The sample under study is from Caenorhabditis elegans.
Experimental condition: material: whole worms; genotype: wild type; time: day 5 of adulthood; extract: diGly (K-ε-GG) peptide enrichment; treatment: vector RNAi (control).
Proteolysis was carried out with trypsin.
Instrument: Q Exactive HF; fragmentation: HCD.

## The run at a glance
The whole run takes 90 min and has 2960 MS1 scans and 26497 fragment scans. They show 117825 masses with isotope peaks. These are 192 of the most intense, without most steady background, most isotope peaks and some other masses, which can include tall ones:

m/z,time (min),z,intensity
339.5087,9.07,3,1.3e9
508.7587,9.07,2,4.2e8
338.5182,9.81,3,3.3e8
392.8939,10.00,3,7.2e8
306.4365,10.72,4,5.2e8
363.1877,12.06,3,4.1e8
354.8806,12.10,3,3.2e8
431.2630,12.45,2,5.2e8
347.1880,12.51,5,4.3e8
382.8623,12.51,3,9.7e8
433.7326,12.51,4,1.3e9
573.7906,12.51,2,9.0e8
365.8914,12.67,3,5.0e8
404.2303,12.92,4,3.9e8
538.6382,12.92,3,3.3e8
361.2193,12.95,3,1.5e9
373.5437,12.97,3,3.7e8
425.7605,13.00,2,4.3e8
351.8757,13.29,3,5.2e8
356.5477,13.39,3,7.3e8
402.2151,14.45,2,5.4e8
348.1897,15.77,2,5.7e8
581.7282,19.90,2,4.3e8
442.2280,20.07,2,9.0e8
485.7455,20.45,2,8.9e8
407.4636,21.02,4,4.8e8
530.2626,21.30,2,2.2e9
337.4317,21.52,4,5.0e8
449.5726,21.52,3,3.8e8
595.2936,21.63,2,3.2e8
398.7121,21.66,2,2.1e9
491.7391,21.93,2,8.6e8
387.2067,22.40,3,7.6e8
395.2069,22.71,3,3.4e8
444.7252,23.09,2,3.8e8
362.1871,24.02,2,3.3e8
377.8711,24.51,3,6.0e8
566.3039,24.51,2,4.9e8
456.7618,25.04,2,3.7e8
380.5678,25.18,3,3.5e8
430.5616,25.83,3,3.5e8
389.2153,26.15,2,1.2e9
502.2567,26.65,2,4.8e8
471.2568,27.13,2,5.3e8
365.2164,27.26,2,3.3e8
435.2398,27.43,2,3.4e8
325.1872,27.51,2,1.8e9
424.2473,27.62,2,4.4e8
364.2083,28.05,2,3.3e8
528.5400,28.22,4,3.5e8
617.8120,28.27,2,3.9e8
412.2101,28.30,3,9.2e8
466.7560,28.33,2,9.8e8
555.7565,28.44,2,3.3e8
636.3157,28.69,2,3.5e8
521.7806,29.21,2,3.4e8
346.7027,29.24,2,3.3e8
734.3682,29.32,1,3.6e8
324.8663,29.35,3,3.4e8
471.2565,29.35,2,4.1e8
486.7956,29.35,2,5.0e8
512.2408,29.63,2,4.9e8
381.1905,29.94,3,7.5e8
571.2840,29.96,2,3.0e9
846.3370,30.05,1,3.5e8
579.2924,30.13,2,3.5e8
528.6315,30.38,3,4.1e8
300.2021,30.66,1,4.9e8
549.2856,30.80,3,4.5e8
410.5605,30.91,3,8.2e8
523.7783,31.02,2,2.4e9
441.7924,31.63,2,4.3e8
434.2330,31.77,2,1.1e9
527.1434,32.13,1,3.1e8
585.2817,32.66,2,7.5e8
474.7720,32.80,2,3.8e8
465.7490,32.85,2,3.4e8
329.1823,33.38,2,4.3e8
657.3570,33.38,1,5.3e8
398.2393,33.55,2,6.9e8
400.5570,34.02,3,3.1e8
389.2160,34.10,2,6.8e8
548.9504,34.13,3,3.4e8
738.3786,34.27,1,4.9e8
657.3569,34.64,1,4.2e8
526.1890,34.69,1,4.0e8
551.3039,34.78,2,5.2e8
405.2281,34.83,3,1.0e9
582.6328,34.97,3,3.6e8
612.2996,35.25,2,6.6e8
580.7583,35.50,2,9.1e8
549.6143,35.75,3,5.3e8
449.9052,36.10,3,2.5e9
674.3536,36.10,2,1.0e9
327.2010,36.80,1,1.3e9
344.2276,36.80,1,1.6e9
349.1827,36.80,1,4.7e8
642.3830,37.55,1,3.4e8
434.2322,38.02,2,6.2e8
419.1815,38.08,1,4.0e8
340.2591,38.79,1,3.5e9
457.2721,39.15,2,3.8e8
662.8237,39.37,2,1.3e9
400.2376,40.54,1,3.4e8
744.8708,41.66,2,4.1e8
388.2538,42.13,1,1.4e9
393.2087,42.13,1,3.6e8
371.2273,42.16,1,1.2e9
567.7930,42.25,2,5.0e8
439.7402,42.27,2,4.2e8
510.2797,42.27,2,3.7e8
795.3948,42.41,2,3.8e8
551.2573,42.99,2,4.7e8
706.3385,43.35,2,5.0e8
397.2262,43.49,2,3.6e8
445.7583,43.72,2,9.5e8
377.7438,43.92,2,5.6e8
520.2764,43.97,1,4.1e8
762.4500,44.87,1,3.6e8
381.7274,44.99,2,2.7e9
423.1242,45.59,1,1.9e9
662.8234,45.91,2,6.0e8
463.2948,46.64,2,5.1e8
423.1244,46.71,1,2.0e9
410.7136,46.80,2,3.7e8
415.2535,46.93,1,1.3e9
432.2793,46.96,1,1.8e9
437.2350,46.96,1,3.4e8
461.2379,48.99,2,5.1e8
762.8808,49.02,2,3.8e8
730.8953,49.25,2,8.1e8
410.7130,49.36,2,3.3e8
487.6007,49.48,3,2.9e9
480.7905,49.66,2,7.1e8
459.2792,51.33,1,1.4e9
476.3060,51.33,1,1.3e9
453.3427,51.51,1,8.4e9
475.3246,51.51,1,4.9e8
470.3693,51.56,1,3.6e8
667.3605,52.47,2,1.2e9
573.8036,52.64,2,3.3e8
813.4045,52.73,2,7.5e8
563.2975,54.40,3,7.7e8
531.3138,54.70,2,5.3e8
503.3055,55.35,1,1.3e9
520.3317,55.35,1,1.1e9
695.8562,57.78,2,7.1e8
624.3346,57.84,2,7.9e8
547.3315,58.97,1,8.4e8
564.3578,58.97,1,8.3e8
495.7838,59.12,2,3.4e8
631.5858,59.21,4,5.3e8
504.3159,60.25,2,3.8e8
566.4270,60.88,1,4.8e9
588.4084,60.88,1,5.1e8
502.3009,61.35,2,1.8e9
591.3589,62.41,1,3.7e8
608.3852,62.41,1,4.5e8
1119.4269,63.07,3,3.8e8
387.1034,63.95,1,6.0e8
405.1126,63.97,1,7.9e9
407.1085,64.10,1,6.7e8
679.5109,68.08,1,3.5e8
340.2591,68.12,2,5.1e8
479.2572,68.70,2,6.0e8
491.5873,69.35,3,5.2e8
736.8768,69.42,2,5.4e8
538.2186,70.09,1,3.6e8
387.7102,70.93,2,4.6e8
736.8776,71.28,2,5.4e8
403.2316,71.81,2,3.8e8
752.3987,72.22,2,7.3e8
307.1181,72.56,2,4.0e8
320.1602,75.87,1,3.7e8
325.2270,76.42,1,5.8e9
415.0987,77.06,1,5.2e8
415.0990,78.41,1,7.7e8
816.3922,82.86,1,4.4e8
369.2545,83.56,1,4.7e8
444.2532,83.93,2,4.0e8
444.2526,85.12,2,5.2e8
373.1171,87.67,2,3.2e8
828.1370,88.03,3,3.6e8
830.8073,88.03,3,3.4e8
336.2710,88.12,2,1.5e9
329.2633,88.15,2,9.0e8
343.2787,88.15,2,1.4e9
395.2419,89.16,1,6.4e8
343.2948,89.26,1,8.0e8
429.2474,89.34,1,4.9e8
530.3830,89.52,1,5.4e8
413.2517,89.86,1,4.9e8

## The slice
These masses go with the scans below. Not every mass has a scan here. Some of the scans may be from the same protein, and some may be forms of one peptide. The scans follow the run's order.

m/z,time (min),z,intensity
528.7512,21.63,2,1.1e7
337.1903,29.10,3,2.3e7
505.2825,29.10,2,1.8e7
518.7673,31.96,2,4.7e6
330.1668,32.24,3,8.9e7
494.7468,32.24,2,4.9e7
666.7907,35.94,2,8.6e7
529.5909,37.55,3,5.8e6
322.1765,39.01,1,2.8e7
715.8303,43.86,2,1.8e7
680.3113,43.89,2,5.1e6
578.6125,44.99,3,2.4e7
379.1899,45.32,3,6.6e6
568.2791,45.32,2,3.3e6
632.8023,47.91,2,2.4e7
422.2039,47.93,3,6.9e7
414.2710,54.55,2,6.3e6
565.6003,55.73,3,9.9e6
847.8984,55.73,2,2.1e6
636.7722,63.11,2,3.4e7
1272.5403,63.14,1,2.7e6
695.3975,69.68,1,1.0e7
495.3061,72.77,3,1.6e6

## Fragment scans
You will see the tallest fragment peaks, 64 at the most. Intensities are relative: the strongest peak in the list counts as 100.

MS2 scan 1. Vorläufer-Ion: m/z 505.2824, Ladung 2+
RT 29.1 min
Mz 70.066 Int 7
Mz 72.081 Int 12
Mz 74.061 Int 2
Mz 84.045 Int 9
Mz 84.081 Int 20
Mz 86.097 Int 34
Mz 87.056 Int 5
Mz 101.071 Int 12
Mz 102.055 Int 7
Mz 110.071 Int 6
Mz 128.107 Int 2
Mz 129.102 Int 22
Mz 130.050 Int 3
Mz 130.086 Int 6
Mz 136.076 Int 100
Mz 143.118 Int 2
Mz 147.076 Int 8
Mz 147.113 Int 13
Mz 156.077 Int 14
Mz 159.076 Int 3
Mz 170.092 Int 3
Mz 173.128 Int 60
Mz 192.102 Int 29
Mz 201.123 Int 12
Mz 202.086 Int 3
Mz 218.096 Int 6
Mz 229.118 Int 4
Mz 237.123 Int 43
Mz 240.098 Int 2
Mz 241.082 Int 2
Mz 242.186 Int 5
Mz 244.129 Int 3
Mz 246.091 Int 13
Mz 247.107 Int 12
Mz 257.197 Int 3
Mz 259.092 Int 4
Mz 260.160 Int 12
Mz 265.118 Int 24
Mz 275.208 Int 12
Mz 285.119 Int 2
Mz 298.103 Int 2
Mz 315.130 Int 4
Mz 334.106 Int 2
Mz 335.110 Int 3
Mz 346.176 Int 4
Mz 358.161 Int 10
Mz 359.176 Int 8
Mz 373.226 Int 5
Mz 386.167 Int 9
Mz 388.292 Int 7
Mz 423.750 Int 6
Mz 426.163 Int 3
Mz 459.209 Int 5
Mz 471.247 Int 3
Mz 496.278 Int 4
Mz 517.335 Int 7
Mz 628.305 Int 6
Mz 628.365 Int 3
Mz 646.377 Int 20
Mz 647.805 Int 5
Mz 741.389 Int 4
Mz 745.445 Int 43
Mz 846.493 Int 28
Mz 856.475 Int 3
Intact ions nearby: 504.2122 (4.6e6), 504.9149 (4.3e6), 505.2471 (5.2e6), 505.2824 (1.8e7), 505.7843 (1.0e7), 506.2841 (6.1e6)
Interpreted peaks: y1 = 147.113, y2 = 275.208, y3 = 388.292, y4 = 517.335, y5 = 646.377, y6 = 745.445, y6^2 = 373.226, y7 = 846.493, y7^2 = 423.750, b2 = 265.118, y1-H2O = 129.102, y1-NH3 = 130.086, y2-H2O = 257.197, y5-H2O = 628.365, b2-H2O = 247.107, b3-H2O = 346.176, a2 = 237.123, precursor-H2O^2 = 496.278, int(TV-CO) = 173.128, int(TV) = 201.123, int(VE) = 229.118, int(EE-H2O) = 241.082, int(IK) = 242.186, int(EE) = 259.092, int(VEE) = 358.161, int(TVEE) = 459.209, int(VEEI) = 471.247, imm(V) = 72.081, imm(T) = 74.061, imm(E-H2O) = 84.045, imm(K-NH3) = 84.081, imm(L/I) = 86.097, imm(E) = 102.055, imm(Y) = 136.076
Assignment: YTVEEIKK
Probability: 99%
Not ruled out: none found
From: Vitellogenin-6 (vit-6, P18948)

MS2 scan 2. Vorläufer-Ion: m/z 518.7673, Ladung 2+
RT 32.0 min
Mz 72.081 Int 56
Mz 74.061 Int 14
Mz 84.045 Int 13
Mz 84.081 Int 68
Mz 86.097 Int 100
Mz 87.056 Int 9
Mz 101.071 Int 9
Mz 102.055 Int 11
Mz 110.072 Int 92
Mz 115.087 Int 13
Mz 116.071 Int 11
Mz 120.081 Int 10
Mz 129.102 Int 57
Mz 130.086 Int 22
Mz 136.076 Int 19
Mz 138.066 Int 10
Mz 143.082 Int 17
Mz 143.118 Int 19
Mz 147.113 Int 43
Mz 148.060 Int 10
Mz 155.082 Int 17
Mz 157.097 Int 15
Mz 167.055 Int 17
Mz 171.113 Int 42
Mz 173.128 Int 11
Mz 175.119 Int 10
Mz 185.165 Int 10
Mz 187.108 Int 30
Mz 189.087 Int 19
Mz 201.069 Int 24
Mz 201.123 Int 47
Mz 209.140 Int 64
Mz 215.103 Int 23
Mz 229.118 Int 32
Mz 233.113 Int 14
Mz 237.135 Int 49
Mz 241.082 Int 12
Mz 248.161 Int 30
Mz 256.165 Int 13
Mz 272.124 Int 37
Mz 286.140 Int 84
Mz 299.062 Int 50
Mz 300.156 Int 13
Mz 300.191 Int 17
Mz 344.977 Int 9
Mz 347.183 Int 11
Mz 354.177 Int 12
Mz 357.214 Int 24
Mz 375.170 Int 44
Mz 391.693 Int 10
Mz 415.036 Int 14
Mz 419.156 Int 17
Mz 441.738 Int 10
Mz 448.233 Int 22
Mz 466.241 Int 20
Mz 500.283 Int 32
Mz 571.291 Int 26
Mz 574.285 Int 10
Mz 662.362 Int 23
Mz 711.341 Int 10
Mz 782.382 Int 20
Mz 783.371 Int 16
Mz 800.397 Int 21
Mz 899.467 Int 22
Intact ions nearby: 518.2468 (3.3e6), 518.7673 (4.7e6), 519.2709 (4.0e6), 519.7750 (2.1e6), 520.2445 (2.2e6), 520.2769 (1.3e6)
Interpreted peaks: y1 = 147.113, y2 = 375.170, y4 = 571.291, y6 = 800.397, y7 = 899.467, b2 = 237.135, b4 = 466.241, b6 = 662.362, y1-H2O = 129.102, y1-NH3 = 130.086, y6-H2O = 782.382, y6-NH3 = 783.371, y6-H2O^2 = 391.693, b3-H2O = 347.183, b4-H2O = 448.233, a2 = 209.140, imm(V) = 72.081, imm(T) = 74.061, imm(Q-NH3) = 84.045, imm(K-NH3) = 84.081, imm(Q) = 101.071, imm(H) = 110.072
Assignment: HVQTPVC(nem)K
Probability: 99%
Not ruled out: none found
From: Vitellogenin-6 (vit-6, P18948)

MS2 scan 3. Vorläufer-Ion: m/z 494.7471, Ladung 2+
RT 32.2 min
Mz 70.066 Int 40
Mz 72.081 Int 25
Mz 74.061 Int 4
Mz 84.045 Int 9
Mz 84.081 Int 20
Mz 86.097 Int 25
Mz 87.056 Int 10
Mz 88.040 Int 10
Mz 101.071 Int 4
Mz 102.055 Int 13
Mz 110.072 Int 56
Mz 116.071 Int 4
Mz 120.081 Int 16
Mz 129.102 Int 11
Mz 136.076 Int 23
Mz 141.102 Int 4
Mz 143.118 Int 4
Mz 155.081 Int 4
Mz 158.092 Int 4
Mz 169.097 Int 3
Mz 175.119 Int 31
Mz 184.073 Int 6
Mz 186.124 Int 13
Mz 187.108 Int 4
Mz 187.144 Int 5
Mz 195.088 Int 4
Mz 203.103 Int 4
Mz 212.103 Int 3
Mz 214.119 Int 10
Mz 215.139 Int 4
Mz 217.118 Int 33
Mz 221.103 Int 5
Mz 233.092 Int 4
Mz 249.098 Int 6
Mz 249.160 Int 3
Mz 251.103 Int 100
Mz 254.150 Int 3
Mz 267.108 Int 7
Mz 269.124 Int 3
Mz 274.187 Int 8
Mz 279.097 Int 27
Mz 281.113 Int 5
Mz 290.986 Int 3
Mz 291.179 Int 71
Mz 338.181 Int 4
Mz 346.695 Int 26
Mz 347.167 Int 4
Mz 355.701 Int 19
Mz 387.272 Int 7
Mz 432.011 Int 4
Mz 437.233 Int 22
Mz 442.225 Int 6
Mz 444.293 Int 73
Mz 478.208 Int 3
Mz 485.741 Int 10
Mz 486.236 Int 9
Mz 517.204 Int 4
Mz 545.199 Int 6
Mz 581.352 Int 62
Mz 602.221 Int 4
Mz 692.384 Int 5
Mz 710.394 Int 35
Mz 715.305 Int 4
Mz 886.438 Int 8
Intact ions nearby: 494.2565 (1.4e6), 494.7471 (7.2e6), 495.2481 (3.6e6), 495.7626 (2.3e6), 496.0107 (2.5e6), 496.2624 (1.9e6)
Interpreted peaks: y1 = 175.119, y2 = 274.187, y3 = 387.272, y4 = 444.293, y5 = 581.352, y5^2 = 291.179, y6 = 710.394, y6^2 = 355.701, y7^2 = 437.233, b2 = 279.097, b4 = 545.199, b5 = 602.221, b6 = 715.305, y1-NH3 = 158.092, y6-H2O = 692.384, y6-H2O^2 = 346.695, a1 = 88.040, a2 = 251.103, a4 = 517.204, precursor-H2O^2 = 485.741, precursor-NH3^2 = 486.236, int(HG) = 195.088, int(EH-H2O) = 249.098, int(EH) = 267.108, imm(V) = 72.081, imm(E-H2O) = 84.045, imm(L/I) = 86.097, imm(E) = 102.055, imm(H) = 110.072, imm(Y) = 136.076
Assignment: DYEHGLVR
Probability: 99%
Not ruled out: none found
From: Vitellogenin-6 (vit-6, P18948)

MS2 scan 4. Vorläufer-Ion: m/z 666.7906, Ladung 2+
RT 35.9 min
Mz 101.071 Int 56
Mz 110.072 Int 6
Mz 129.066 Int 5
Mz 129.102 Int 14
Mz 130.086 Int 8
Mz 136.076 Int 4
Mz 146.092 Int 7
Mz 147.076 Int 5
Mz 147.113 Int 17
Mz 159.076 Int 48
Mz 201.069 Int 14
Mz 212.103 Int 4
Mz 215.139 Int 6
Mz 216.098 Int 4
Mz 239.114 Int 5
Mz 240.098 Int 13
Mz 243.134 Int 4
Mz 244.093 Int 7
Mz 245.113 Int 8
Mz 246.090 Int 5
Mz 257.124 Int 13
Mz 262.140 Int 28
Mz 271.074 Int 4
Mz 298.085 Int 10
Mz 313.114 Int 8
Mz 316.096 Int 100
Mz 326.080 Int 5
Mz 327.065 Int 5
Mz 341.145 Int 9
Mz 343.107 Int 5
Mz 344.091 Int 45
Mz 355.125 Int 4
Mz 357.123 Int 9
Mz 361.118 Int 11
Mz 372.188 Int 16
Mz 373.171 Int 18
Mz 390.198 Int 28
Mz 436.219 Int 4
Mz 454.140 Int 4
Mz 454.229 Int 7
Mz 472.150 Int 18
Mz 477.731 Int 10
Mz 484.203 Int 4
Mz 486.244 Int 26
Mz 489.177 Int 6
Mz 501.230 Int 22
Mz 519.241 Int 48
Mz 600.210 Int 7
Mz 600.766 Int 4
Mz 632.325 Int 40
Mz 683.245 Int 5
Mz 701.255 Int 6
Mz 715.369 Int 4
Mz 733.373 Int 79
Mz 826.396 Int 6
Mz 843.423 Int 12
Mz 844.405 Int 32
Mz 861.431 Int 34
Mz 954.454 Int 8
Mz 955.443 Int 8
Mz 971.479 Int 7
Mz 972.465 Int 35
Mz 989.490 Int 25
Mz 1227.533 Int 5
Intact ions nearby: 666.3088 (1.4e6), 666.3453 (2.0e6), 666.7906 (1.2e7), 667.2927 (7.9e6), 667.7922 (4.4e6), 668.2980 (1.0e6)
Interpreted peaks: y1 = 147.113, y2 = 262.140, y3 = 390.198, y4 = 519.241, y5 = 632.325, y6 = 733.373, y7 = 861.431, y8 = 989.490, b2 = 344.091, b3 = 472.150, b4 = 600.210, b5 = 701.255, y1-H2O = 129.102, y1-NH3 = 130.086, y2-NH3 = 245.113, y3-H2O = 372.188, y3-NH3 = 373.171, y4-H2O = 501.230, y6-H2O = 715.369, y7-H2O = 843.423, y7-NH3 = 844.405, y8-H2O = 971.479, y8-NH3 = 972.465, y8-H2O^2 = 486.244, y9-NH3^2 = 600.766, b2-H2O = 326.080, b3-H2O = 454.140, b5-H2O = 683.245, a2 = 316.096, int(TL) = 215.139, int(QD-CO) = 216.098, int(LE) = 243.134, int(QD) = 244.093, int(QQ) = 257.124, int(C(nem)Q) = 357.123, imm(Q) = 101.071
Assignment: DC(nem)QQTLEQDK
Probability: 99%
Not ruled out: none found
From: Vitellogenin-6 (vit-6, P18948)

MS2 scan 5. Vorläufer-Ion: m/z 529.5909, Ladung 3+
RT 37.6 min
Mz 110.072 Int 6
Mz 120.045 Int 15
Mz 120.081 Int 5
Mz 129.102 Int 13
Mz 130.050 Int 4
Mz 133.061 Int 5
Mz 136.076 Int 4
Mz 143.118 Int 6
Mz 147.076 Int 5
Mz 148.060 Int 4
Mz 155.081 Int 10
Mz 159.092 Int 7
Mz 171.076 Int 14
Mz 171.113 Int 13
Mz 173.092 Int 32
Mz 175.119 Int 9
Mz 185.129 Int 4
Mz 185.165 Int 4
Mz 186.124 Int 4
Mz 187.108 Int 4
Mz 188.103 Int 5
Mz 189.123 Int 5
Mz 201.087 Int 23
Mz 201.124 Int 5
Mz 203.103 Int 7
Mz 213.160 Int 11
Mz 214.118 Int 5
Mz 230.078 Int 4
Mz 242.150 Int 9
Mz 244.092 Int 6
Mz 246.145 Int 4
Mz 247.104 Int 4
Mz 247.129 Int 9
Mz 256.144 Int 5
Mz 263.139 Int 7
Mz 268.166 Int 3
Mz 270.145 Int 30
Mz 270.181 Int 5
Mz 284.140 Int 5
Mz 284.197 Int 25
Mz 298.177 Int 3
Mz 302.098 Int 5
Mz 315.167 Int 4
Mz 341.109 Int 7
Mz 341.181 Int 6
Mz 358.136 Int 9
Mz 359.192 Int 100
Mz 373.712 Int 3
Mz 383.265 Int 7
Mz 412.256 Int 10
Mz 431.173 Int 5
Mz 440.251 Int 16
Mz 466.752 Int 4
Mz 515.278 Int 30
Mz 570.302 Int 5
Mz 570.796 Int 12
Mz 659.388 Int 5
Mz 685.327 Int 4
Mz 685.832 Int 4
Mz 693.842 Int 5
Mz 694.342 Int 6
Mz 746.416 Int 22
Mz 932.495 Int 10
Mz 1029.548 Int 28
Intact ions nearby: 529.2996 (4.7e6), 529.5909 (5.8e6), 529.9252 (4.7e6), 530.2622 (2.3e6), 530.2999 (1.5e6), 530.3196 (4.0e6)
Interpreted peaks: y1 = 175.119, y5 = 659.388, y6 = 746.416, y6^2 = 373.712, y7 = 932.495, y7^2 = 466.752, y8 = 1029.548, y8^2 = 515.278, y11^2 = 693.842, b2 = 201.087, y9-H2O^2 = 570.302, y9-NH3^2 = 570.796, y11-NH3^2 = 685.327, a2 = 173.092, int(NDQ) = 358.136, imm(W) = 159.092, y11-NH3^2+i = 685.832, y11^2+i = 694.342
Assignment: AENDQPWSENIKR
Probability: 99%
Not ruled out: none found
From: Vitellogenin-6 (vit-6, P18948)

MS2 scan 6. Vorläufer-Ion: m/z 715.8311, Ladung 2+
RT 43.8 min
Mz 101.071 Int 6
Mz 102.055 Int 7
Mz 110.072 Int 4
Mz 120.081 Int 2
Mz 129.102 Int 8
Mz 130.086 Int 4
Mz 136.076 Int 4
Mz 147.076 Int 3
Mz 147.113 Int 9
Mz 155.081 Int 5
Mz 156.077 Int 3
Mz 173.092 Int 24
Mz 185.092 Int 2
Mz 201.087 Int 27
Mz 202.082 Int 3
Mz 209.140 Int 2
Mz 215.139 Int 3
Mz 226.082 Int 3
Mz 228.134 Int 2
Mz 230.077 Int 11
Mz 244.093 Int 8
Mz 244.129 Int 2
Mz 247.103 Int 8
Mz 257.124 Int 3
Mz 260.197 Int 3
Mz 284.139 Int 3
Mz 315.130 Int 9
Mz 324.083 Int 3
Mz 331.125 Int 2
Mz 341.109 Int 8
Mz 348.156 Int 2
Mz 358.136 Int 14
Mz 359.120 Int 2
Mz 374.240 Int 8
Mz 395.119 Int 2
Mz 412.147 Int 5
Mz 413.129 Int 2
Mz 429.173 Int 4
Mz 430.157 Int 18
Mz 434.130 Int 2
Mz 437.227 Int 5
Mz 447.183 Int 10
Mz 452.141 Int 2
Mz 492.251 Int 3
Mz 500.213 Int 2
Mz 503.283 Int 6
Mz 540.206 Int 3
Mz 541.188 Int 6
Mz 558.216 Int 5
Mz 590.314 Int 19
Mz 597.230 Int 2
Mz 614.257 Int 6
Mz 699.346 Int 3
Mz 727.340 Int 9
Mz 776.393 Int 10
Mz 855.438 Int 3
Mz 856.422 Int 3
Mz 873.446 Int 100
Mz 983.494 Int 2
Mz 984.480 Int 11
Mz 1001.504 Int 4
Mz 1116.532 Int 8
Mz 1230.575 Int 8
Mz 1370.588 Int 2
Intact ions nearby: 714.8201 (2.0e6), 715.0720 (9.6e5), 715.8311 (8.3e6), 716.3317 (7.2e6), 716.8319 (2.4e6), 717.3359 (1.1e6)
Against scan 5, the neutral mass is about 156.10 Da lighter. The peaks in common include that scan's b2. Shifted by that mass, divided by the ion's charge: scan 5's y5 to 503.283 (y4 here), y6 to 590.314 (y5 here), y7 to 776.393 (y6 here), y8 to 873.446 (y7 here), y8^2 to 437.227 (y7^2 here).
Interpreted peaks: y1 = 147.113, y2 = 260.197, y3 = 374.240, y4 = 503.283, y5 = 590.314, y6 = 776.393, y7 = 873.446, y7^2 = 437.227, y8 = 1001.504, y9 = 1116.532, y10 = 1230.575, b2 = 201.087, b3 = 315.130, b4 = 430.157, b5 = 558.216, y1-H2O = 129.102, y1-NH3 = 130.086, y7-H2O = 855.438, y7-NH3 = 856.422, y8-H2O = 983.494, y8-NH3 = 984.480, y8-H2O^2 = 492.251, b4-H2O = 412.147, b4-NH3 = 413.129, b5-H2O = 540.206, b5-NH3 = 541.188, a2 = 173.092, int(ND-CO) = 202.082, int(EN-H2O) = 226.082, int(NI) = 228.134, int(ND) = 230.077, int(EN) = 244.093, int(PW) = 284.139, int(SEN) = 331.125, int(END-H2O) = 341.109, int(NDQ) = 358.136, int(END) = 359.120, int(PWSE) = 500.213, int(PWSEN) = 614.257, int(PWSENI) = 727.340, imm(Q) = 101.071, imm(E) = 102.055
Assignment: AENDQPWSENIK
Probability: 99%
Not ruled out: none found
From: Vitellogenin-6 (vit-6, P18948)

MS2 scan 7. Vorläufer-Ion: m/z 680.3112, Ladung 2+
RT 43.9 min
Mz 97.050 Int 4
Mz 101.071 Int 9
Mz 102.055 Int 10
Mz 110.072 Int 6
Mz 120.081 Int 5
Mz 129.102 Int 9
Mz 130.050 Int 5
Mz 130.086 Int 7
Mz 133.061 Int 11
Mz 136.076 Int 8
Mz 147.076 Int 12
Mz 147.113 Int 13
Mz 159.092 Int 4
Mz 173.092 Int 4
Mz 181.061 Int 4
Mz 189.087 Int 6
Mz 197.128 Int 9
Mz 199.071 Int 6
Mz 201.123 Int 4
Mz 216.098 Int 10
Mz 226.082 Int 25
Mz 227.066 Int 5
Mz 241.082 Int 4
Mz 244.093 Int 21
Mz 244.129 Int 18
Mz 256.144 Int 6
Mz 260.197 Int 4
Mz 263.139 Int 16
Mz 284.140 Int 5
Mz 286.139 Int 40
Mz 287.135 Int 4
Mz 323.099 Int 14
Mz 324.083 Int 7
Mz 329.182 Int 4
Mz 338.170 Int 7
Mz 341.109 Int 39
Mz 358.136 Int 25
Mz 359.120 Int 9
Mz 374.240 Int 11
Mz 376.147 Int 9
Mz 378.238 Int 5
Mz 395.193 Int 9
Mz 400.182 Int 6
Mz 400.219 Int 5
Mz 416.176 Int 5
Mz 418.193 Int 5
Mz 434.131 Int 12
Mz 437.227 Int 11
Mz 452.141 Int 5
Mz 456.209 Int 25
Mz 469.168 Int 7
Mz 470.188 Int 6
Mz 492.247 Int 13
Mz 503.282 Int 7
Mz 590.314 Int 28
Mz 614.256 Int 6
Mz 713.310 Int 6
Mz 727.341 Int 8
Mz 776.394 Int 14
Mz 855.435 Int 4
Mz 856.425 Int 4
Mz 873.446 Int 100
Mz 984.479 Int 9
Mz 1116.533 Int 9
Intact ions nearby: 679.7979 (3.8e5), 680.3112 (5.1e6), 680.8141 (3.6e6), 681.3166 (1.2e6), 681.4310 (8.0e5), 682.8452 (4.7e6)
Compared with scan 6, this peptide measures about 71.04 Da lighter. The two peak together, so the shorter may have broken off the longer in the ion source. The peaks in common include that scan's y2, y3, y4, y5, y6, y7, y7^2 and y9. Moved by the same mass: scan 6's b3 to 244.093 (b2 here), b4 to 359.120 (b3 here).
Interpreted peaks: y1 = 147.113, y2 = 260.197, y3 = 374.240, y4 = 503.282, y5 = 590.314, y6 = 776.394, y7 = 873.446, y7^2 = 437.227, y9 = 1116.533, b2 = 244.093, b3 = 359.120, y1-H2O = 129.102, y1-NH3 = 130.086, y7-H2O = 855.435, y7-NH3 = 856.425, y8-NH3 = 984.479, y8-H2O^2 = 492.247, b2-H2O = 226.082, b2-NH3 = 227.066, b3-H2O = 341.109, b4-H2O = 469.168, a1 = 102.055, a2 = 216.098, int(PW-CO) = 256.144, int(PW) = 284.140, int(NDQ) = 358.136, int(PWSEN) = 614.256, int(PWSENI) = 727.341, imm(Q) = 101.071, imm(W) = 159.092
Assignment: ENDQPWSENIK
Probability: 99%
Not ruled out: none found
From: Vitellogenin-6 (vit-6, P18948)

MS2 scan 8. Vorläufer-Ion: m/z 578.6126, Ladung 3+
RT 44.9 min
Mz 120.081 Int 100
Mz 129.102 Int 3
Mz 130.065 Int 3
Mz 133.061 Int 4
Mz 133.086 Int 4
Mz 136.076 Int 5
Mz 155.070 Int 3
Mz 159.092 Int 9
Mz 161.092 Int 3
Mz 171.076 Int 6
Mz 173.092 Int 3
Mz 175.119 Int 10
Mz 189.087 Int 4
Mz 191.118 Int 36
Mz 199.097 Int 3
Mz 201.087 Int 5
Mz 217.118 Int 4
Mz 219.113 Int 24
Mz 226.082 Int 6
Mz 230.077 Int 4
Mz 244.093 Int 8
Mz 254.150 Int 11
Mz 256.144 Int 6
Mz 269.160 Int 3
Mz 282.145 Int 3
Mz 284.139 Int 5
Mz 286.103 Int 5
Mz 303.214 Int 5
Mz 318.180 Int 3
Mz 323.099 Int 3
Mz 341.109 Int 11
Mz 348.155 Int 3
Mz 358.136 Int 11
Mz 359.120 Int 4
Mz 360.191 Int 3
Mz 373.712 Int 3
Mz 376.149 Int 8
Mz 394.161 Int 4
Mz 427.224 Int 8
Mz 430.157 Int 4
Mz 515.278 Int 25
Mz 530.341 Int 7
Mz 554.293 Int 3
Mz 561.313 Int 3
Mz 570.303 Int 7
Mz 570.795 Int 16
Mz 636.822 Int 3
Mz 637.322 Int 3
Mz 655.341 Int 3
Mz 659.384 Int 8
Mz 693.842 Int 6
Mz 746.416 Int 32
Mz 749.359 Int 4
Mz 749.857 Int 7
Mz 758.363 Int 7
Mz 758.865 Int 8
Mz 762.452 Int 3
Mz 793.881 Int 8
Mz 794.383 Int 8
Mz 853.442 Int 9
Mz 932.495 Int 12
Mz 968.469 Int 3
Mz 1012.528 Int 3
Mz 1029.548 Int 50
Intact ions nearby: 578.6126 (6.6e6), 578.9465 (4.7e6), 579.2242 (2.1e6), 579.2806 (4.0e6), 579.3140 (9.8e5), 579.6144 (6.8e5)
Relative to scan 5, this peptide measures about 147.07 Da heavier. Shared peaks include that scan's y1, y5, y6, y6^2, y7, y8, y8^2 and y11^2. Shifted by that mass: that scan's b2 to 348.155 (b3 here).
Interpreted peaks: y1 = 175.119, y2 = 303.214, y4 = 530.341, y5 = 659.384, y6 = 746.416, y6^2 = 373.712, y7 = 932.495, y8 = 1029.548, y8^2 = 515.278, y10^2 = 636.822, y11^2 = 693.842, y12^2 = 758.363, y13^2 = 793.881, b2 = 219.113, b3 = 348.155, y8-NH3 = 1012.528, y9-H2O^2 = 570.303, y9-NH3^2 = 570.795, y12-H2O^2 = 749.359, a2 = 191.118, int(AE-CO) = 173.092, int(AE) = 201.087, int(EN-H2O) = 226.082, int(ND) = 230.077, int(EN) = 244.093, int(PW-CO) = 256.144, int(PW) = 284.139, int(END-H2O) = 341.109, int(NDQ) = 358.136, int(END) = 359.120, int(AEND) = 430.157, imm(F) = 120.081, imm(W) = 159.092, y10^2+i = 637.322, y12-H2O^2+i = 749.857, y12^2+i = 758.865, y13^2+i = 794.383
Assignment: FAENDQPWSENIKR
Probability: 99%
Not ruled out: none found
From: Vitellogenin-6 (vit-6, P18948)

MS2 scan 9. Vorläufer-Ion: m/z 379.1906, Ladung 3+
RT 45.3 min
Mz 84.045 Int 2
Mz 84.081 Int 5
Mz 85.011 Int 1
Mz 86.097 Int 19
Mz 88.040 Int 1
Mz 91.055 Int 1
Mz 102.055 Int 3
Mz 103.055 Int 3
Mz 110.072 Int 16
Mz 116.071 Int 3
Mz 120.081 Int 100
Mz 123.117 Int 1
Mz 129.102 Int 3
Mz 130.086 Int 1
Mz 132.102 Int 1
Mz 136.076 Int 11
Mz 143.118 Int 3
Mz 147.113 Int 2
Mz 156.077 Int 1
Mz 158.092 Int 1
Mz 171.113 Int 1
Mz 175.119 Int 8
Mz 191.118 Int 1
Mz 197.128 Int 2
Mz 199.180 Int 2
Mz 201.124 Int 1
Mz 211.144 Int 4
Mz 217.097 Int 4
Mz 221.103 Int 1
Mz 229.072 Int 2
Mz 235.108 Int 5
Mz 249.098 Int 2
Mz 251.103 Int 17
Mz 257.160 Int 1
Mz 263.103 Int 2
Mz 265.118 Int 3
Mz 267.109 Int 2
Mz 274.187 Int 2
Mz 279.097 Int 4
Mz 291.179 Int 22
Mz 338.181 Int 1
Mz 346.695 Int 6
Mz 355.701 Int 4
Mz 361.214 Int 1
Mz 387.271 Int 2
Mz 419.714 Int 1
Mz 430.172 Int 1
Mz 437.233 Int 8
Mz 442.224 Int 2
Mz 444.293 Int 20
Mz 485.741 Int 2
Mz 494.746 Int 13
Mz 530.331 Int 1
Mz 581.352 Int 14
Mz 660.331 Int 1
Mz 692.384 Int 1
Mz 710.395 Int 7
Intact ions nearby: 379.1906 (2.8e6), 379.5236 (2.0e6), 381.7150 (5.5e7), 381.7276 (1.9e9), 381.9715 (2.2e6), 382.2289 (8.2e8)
Relative to scan 3, the neutral mass is about 147.07 Da heavier. The peaks in common include scan 3's y2, y3, y4, y5, y5^2, y6, y6^2 and y7^2.
Interpreted peaks: y1 = 175.119, y2 = 274.187, y3 = 387.271, y4 = 444.293, y5 = 581.352, y5^2 = 291.179, y6 = 710.395, y6^2 = 355.701, y7^2 = 437.233, y8^2 = 494.746, b2 = 263.103, y1-NH3 = 158.092, y2-NH3 = 257.160, y6-H2O = 692.384, y6-H2O^2 = 346.695, y8-H2O^2 = 485.741, a2 = 235.108, int(GL-CO) = 143.118, int(GL) = 171.113, int(EH-H2O) = 249.098, int(DY-CO) = 251.103, int(EH) = 267.109, int(DY) = 279.097, int(YEH) = 430.172, imm(E-H2O) = 84.045, imm(L/I) = 86.097, imm(D) = 88.040, imm(E) = 102.055, imm(H) = 110.072, imm(F) = 120.081, imm(Y) = 136.076
Assignment: FDYEHGLVR
Probability: 99%
Not ruled out: none found
From: Vitellogenin-6 (vit-6, P18948)

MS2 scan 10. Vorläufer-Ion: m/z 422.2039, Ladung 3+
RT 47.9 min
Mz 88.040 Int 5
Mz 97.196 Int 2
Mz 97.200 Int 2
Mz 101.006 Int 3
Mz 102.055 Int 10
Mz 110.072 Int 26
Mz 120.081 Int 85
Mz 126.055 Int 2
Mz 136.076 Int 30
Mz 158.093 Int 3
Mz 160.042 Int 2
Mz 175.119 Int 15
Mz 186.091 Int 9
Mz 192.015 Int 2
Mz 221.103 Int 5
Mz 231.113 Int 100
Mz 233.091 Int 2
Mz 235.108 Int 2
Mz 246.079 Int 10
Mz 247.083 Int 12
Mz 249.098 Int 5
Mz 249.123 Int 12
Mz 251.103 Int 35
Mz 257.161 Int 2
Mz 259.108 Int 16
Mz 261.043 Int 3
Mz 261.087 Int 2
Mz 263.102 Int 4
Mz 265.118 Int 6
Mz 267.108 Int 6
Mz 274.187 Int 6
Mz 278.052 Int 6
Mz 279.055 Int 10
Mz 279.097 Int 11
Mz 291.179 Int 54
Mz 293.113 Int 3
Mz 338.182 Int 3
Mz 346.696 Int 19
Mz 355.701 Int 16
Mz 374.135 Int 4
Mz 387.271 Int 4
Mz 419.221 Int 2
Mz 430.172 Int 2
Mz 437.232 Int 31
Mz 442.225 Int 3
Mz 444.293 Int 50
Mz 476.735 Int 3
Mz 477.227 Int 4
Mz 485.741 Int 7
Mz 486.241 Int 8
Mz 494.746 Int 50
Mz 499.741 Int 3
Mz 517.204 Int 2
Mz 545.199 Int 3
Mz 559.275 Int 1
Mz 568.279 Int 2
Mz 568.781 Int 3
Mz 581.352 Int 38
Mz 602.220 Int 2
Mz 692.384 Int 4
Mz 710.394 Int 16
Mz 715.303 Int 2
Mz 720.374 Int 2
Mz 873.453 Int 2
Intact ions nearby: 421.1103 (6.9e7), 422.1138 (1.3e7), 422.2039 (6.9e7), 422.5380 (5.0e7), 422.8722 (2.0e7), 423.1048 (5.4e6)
Against scan 9, the neutral mass is about 129.04 Da heavier. Shared peaks include scan 9's y3, y4, y5, y5^2, y6, y6^2, y7^2 and y8^2.
Interpreted peaks: y1 = 175.119, y2 = 274.187, y3 = 387.271, y4 = 444.293, y5 = 581.352, y5^2 = 291.179, y6 = 710.394, y6^2 = 355.701, y7 = 873.453, y7^2 = 437.232, y8^2 = 494.746, y9^2 = 568.279, y1-NH3 = 158.093, y2-NH3 = 257.161, y6-H2O = 692.384, y6-H2O^2 = 346.696, y8-H2O^2 = 485.741, y9-H2O^2 = 559.275, b2-H2O = 259.108, b3-H2O = 374.135, a1 = 102.055, a2 = 249.123, int(FD-CO) = 235.108, int(EH-H2O) = 249.098, int(DY-CO) = 251.103, int(FD) = 263.102, int(YE-CO) = 265.118, int(EH) = 267.108, int(DY) = 279.097, int(YE) = 293.113, int(YEH) = 430.172, int(DYEH) = 545.199, imm(D) = 88.040, imm(H) = 110.072, imm(F) = 120.081, imm(Y) = 136.076, y8-H2O^2+i = 486.241, y9^2+i = 568.781
Assignment: EFDYEHGLVR
Probability: 99%
Not ruled out: none found
From: Vitellogenin-6 (vit-6, P18948)

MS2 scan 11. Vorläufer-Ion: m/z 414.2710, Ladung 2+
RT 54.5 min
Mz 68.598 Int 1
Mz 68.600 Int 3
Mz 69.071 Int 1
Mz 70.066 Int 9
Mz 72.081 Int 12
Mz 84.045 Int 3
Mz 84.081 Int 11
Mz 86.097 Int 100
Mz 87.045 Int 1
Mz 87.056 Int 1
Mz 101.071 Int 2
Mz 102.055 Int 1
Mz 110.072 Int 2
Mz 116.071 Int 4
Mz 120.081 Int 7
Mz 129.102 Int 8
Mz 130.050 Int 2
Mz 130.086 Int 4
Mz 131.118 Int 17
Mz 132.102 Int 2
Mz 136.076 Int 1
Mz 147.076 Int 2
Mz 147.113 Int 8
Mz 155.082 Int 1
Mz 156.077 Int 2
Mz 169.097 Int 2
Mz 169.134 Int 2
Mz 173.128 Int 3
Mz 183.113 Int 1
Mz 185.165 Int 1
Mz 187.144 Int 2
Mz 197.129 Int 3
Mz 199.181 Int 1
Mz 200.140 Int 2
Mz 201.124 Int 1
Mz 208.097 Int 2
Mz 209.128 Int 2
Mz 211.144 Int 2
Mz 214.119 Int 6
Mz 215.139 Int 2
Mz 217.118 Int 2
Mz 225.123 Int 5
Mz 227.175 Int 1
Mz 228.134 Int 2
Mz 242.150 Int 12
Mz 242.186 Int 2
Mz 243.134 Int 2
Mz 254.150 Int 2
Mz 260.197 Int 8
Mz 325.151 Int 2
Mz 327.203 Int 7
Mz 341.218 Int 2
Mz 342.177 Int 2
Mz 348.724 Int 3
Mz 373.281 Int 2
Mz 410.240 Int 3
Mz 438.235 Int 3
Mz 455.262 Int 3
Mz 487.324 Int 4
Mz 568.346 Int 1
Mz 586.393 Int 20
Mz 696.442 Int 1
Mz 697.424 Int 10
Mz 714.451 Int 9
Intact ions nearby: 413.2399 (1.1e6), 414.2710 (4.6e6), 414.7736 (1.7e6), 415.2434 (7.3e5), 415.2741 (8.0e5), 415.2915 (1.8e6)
Interpreted peaks: y1 = 147.113, y2 = 260.197, y3 = 373.281, y4 = 487.324, y5 = 586.393, y6 = 714.451, b2 = 242.150, b3 = 341.218, b4 = 455.262, b5 = 568.346, y1-H2O = 129.102, y1-NH3 = 130.086, y2-H2O = 242.186, y6-NH3 = 697.424, b2-NH3 = 225.123, b4-NH3 = 438.235, int(IL-CO) = 199.181, int(QV-CO) = 200.140, int(VN) = 214.119, int(IL) = 227.175, int(QV) = 228.134, int(VNI) = 327.203, int(QVN) = 342.177, imm(V) = 72.081, imm(Q-NH3) = 84.045, imm(K-NH3) = 84.081, imm(L/I) = 86.097, imm(N) = 87.056, imm(Q) = 101.071
Assignment: LQVNILK
Probability: 99%
Not ruled out: none found
From: Vitellogenin-6 (vit-6, P18948)

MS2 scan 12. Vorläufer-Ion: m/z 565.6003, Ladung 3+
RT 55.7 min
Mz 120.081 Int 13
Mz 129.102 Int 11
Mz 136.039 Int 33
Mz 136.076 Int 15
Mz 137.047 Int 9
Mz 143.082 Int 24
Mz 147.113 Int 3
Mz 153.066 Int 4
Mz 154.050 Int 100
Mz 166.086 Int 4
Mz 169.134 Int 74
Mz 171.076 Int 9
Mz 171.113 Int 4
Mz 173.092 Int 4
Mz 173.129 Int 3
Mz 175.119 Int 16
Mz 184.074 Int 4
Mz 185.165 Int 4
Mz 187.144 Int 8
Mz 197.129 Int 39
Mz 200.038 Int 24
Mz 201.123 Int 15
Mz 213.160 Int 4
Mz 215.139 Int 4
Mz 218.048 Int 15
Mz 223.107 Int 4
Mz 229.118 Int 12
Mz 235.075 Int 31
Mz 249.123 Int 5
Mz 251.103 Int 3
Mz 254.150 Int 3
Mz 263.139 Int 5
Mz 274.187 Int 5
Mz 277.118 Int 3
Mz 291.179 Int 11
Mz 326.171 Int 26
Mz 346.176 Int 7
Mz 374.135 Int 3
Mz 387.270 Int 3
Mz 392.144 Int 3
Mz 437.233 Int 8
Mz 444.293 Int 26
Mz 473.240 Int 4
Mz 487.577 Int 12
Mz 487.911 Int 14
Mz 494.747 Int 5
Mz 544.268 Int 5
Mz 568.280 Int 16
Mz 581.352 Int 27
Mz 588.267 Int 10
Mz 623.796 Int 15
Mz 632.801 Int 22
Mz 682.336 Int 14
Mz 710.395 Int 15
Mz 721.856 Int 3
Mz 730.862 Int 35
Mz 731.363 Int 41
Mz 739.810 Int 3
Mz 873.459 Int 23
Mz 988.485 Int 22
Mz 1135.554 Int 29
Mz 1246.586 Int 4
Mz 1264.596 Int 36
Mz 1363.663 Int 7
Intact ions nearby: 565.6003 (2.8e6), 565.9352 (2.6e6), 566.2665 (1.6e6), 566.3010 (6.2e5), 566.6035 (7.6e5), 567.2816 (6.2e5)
Against scan 10, the neutral mass is about 430.19 Da heavier. Shared peaks include that scan's y4, y5, y5^2, y6, y7, y7^2, y8^2 and y9^2.
Interpreted peaks: y1 = 175.119, y2 = 274.187, y3 = 387.270, y4 = 444.293, y5 = 581.352, y5^2 = 291.179, y6 = 710.395, y7 = 873.459, y7^2 = 437.233, y8 = 988.485, y8^2 = 494.747, y9 = 1135.554, y9^2 = 568.280, y10 = 1264.596, y10^2 = 632.801, y11 = 1363.663, y11^2 = 682.336, y12^2 = 730.862, y12^3 = 487.577, b2 = 235.075, y10-H2O = 1246.586, y10-H2O^2 = 623.796, y12-H2O^2 = 721.856, b2-CH4SO = 171.076, precursor-CH4SO^3 = 544.268, int(PV-CO) = 169.134, int(GL) = 171.113, int(LV-CO) = 185.165, int(PV) = 197.129, int(VE-CO) = 201.123, int(LV) = 213.160, int(VE) = 229.118, int(EF-CO) = 249.123, int(EF) = 277.118, int(PVE) = 326.171, int(EFD-H2O) = 374.135, int(EFD) = 392.144, int(PVEF) = 473.240, int(PVEFD) = 588.267, imm(F) = 120.081, imm(Y) = 136.076, y12^3+i = 487.911, y12^2+i = 731.363
Assignment: SM(ox)PVEFDYEHGLVR
Probability: 99%
Not ruled out: none found
From: Vitellogenin-6 (vit-6, P18948)

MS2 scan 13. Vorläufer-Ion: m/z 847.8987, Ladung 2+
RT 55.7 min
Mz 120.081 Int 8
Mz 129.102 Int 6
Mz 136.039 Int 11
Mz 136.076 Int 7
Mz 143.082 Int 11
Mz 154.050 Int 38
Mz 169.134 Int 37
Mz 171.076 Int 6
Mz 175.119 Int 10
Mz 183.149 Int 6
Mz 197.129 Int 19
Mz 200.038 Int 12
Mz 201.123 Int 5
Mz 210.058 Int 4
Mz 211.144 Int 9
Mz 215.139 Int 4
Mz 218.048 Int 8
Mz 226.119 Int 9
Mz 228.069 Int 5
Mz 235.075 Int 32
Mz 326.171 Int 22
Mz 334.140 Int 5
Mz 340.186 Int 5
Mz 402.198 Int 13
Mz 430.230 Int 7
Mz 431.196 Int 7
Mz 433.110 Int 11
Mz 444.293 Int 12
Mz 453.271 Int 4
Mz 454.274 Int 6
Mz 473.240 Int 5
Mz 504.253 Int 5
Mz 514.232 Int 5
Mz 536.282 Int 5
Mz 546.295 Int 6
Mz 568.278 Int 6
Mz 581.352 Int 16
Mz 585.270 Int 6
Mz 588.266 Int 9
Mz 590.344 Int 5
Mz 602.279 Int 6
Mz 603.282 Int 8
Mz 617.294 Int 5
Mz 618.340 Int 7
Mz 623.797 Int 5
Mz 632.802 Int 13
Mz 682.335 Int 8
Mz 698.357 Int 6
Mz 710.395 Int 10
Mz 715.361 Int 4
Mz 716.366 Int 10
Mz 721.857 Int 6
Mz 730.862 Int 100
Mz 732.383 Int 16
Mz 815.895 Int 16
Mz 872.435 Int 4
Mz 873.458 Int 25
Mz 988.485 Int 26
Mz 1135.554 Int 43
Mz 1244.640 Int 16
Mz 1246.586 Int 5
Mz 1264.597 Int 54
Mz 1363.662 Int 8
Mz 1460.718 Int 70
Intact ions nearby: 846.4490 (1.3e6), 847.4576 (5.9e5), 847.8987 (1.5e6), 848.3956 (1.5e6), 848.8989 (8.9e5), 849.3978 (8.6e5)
Same neutral mass as scan 12, in a different charge state and at about the same time. The peaks in common include scan 12's y8, y9, y9^2, y10, y10^2, y11, y11^2 and y12^2.
Interpreted peaks: y1 = 175.119, y4 = 444.293, y5 = 581.352, y6 = 710.395, y7 = 873.458, y8 = 988.485, y9 = 1135.554, y9^2 = 568.278, y10 = 1264.597, y10^2 = 632.802, y11 = 1363.662, y11^2 = 682.335, y12 = 1460.718, y12^2 = 730.862, b2 = 235.075, b4 = 431.196, y10-H2O = 1246.586, y10-H2O^2 = 623.797, y12-H2O^2 = 721.857, b2-CH4SO = 171.076, precursor-CH4SO^2 = 815.895, int(PV-CO) = 169.134, int(PV) = 197.129, int(PVE) = 326.171, int(PVEF) = 473.240, int(PVEFD) = 588.266, imm(F) = 120.081, imm(Y) = 136.076
Assignment: SM(ox)PVEFDYEHGLVR
Probability: 99%
Not ruled out: none found
From: Vitellogenin-6 (vit-6, P18948)

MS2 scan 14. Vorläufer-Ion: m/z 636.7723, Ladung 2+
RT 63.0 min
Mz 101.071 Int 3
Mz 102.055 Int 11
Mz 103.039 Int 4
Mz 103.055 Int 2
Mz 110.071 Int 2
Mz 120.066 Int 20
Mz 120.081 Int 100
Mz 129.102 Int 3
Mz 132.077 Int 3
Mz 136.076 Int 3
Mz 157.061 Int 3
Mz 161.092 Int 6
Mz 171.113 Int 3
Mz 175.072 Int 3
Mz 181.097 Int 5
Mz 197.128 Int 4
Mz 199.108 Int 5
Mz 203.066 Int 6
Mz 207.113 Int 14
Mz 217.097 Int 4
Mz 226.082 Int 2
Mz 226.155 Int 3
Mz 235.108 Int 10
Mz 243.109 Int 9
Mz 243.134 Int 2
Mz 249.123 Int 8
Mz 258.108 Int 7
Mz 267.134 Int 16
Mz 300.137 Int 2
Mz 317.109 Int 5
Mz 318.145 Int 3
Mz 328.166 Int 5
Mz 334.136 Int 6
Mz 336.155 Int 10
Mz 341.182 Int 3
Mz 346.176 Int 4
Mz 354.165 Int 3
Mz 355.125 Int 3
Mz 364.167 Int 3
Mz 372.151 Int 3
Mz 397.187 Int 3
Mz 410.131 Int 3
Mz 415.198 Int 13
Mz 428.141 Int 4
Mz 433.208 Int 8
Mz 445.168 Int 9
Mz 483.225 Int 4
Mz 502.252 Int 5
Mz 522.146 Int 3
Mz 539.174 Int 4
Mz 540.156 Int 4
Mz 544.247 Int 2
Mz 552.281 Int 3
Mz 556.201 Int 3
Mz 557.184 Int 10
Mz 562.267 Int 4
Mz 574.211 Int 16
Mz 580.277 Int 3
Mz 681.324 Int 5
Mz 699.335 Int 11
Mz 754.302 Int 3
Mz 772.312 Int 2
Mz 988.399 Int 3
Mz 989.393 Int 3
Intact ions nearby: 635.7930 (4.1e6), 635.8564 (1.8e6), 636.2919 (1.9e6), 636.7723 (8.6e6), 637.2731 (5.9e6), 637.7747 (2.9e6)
Interpreted peaks: y1 = 120.066, y2 = 267.134, y3 = 354.165, y6 = 699.335, b2 = 203.066, b3 = 317.109, b4 = 445.168, b5 = 574.211, b7 = 772.312, y1-H2O = 102.055, y2-H2O = 249.123, y3-H2O = 336.155, y4-H2O = 483.225, y6-H2O = 681.324, b4-NH3 = 428.141, b5-H2O = 556.201, b5-NH3 = 557.184, b7-H2O = 754.302, b9-H2O = 988.399, b9-NH3 = 989.393, a2 = 175.072, int(PT-CO) = 171.113, int(PT-H2O) = 181.097, int(PT) = 199.108, int(FS-CO) = 207.113, int(FS-H2O) = 217.097, int(FS) = 235.108, int(NQ) = 243.109, int(QE) = 258.108, int(PTF-H2O) = 328.166, int(PTF) = 346.176, int(NQE) = 372.151, int(PTFS) = 433.208, int(PTFSF) = 580.277, imm(Q) = 101.071, imm(F) = 120.081
Assignment: SDNQEPTFSFT
Probability: 99%
Not ruled out: none found
From: Vitellogenin-6 (vit-6, P18948)

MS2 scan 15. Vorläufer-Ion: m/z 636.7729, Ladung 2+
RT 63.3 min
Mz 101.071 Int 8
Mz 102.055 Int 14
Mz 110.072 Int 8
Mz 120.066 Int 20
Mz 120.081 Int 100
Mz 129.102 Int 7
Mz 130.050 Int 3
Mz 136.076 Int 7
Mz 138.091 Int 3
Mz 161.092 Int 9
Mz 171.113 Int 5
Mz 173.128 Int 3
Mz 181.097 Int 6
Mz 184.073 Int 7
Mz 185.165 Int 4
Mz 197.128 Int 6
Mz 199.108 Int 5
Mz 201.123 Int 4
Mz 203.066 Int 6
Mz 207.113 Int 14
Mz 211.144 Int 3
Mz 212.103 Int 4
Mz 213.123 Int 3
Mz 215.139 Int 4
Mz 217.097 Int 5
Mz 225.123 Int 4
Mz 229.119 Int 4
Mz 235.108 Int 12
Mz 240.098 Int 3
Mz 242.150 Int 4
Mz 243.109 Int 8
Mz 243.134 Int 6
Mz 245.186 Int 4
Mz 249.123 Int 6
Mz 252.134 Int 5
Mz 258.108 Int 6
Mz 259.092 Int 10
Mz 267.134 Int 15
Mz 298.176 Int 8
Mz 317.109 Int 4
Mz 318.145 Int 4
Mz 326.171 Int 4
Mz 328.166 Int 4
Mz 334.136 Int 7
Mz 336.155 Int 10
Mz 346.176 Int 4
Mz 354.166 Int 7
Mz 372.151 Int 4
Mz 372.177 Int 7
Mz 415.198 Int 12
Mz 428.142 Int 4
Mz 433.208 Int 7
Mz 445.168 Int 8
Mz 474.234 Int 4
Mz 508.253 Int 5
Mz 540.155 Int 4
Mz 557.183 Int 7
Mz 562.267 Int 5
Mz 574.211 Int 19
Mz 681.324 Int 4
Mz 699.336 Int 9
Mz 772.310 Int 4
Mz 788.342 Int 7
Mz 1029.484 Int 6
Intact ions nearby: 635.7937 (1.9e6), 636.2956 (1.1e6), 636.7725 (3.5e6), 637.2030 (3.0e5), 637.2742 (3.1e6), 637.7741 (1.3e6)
Same precursor as scan 14 and at about the same time. Recurring here: that scan's b3, b4, b5, b7, y1, y2, y3 and y6.
Interpreted peaks: y1 = 120.066, y2 = 267.134, y3 = 354.166, y6 = 699.336, b2 = 203.066, b3 = 317.109, b4 = 445.168, b5 = 574.211, b7 = 772.310, y1-H2O = 102.055, y2-H2O = 249.123, y3-H2O = 336.155, y6-H2O = 681.324, b4-NH3 = 428.142, b5-NH3 = 557.183, int(PT-CO) = 171.113, int(PT-H2O) = 181.097, int(PT) = 199.108, int(FS-CO) = 207.113, int(FS-H2O) = 217.097, int(FS) = 235.108, int(QE-H2O) = 240.098, int(NQ) = 243.109, int(QE) = 258.108, int(PTF-H2O) = 328.166, int(PTF) = 346.176, int(NQE) = 372.151, int(PTFS) = 433.208, imm(Q) = 101.071, imm(F) = 120.081
Assignment: SDNQEPTFSFT
Probability: 99%
Not ruled out: none found
From: Vitellogenin-6 (vit-6, P18948)

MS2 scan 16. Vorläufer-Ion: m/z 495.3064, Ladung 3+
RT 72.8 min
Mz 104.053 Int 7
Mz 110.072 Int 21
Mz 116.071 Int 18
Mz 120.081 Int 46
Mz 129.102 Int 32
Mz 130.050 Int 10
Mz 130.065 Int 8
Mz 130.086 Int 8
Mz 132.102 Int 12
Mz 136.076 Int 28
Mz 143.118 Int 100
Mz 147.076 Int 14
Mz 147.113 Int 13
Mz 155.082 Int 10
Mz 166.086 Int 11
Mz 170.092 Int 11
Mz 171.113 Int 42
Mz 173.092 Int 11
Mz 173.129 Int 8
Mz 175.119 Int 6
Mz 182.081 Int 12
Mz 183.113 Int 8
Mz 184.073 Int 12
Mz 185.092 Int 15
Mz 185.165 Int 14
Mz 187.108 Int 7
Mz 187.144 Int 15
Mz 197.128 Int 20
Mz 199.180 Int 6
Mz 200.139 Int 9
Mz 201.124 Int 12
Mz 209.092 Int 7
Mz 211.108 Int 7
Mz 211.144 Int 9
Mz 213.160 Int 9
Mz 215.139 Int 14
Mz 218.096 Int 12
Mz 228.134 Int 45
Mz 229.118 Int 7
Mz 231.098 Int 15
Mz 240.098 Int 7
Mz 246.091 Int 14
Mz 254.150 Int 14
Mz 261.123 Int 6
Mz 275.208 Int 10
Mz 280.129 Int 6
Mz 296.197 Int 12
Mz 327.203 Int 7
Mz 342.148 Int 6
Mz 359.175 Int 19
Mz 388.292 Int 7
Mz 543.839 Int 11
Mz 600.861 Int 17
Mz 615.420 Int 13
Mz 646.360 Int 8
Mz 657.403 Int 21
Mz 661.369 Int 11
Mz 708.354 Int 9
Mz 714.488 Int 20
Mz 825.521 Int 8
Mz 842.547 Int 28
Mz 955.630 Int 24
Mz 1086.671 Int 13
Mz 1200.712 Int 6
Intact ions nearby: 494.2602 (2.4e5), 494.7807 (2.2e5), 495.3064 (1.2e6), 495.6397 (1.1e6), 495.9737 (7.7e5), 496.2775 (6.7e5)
Interpreted peaks: y1 = 147.113, y2 = 275.208, y3 = 388.292, y5 = 615.420, y6 = 714.488, y7 = 842.547, y8 = 955.630, y9 = 1086.671, y9^2 = 543.839, y10 = 1200.712, y10^2 = 600.861, y11^2 = 657.403, b2 = 171.113, y1-H2O = 129.102, y1-NH3 = 130.086, y7-NH3 = 825.521, a2 = 143.118, int(VIN) = 327.203, int(INM) = 359.175, imm(M) = 104.053
Assignment: AVINMLQVNILKK
Probability: 99%
Not ruled out: none found
From: Vitellogenin-6 (vit-6, P18948)

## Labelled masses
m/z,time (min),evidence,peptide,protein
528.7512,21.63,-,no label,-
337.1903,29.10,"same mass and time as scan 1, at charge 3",YTVEEIKK,vit-6
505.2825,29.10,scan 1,YTVEEIKK,vit-6
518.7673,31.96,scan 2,HVQTPVC(nem)K,vit-6
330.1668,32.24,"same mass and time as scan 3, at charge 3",DYEHGLVR,vit-6
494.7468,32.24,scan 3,DYEHGLVR,vit-6
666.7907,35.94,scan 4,DC(nem)QQTLEQDK,vit-6
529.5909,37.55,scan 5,AENDQPWSENIKR,vit-6
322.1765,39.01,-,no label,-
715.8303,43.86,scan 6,AENDQPWSENIK,vit-6
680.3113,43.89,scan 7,ENDQPWSENIK,vit-6
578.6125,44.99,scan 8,FAENDQPWSENIKR,vit-6
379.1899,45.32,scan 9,FDYEHGLVR,vit-6
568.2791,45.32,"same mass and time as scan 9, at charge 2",FDYEHGLVR,vit-6
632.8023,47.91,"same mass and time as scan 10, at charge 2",EFDYEHGLVR,vit-6
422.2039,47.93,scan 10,EFDYEHGLVR,vit-6
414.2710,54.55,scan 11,LQVNILK,vit-6
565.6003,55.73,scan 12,SM(ox)PVEFDYEHGLVR,vit-6
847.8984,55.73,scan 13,SM(ox)PVEFDYEHGLVR,vit-6
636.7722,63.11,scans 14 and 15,SDNQEPTFSFT,vit-6
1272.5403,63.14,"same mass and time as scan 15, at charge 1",SDNQEPTFSFT,vit-6
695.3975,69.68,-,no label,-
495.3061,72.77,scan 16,AVINMLQVNILKK,vit-6

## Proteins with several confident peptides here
- Scans 1, 2, 3, 4, 5, 6, 7, 8, 9, 10, 11, 12, 13, 14, 15 and 16: 14 peptides of Vitellogenin-6 (vit-6, P18948). These scans cover residues 120-133, 137-163, 172-182, 196-203 and 226-243 of its 1651 residues.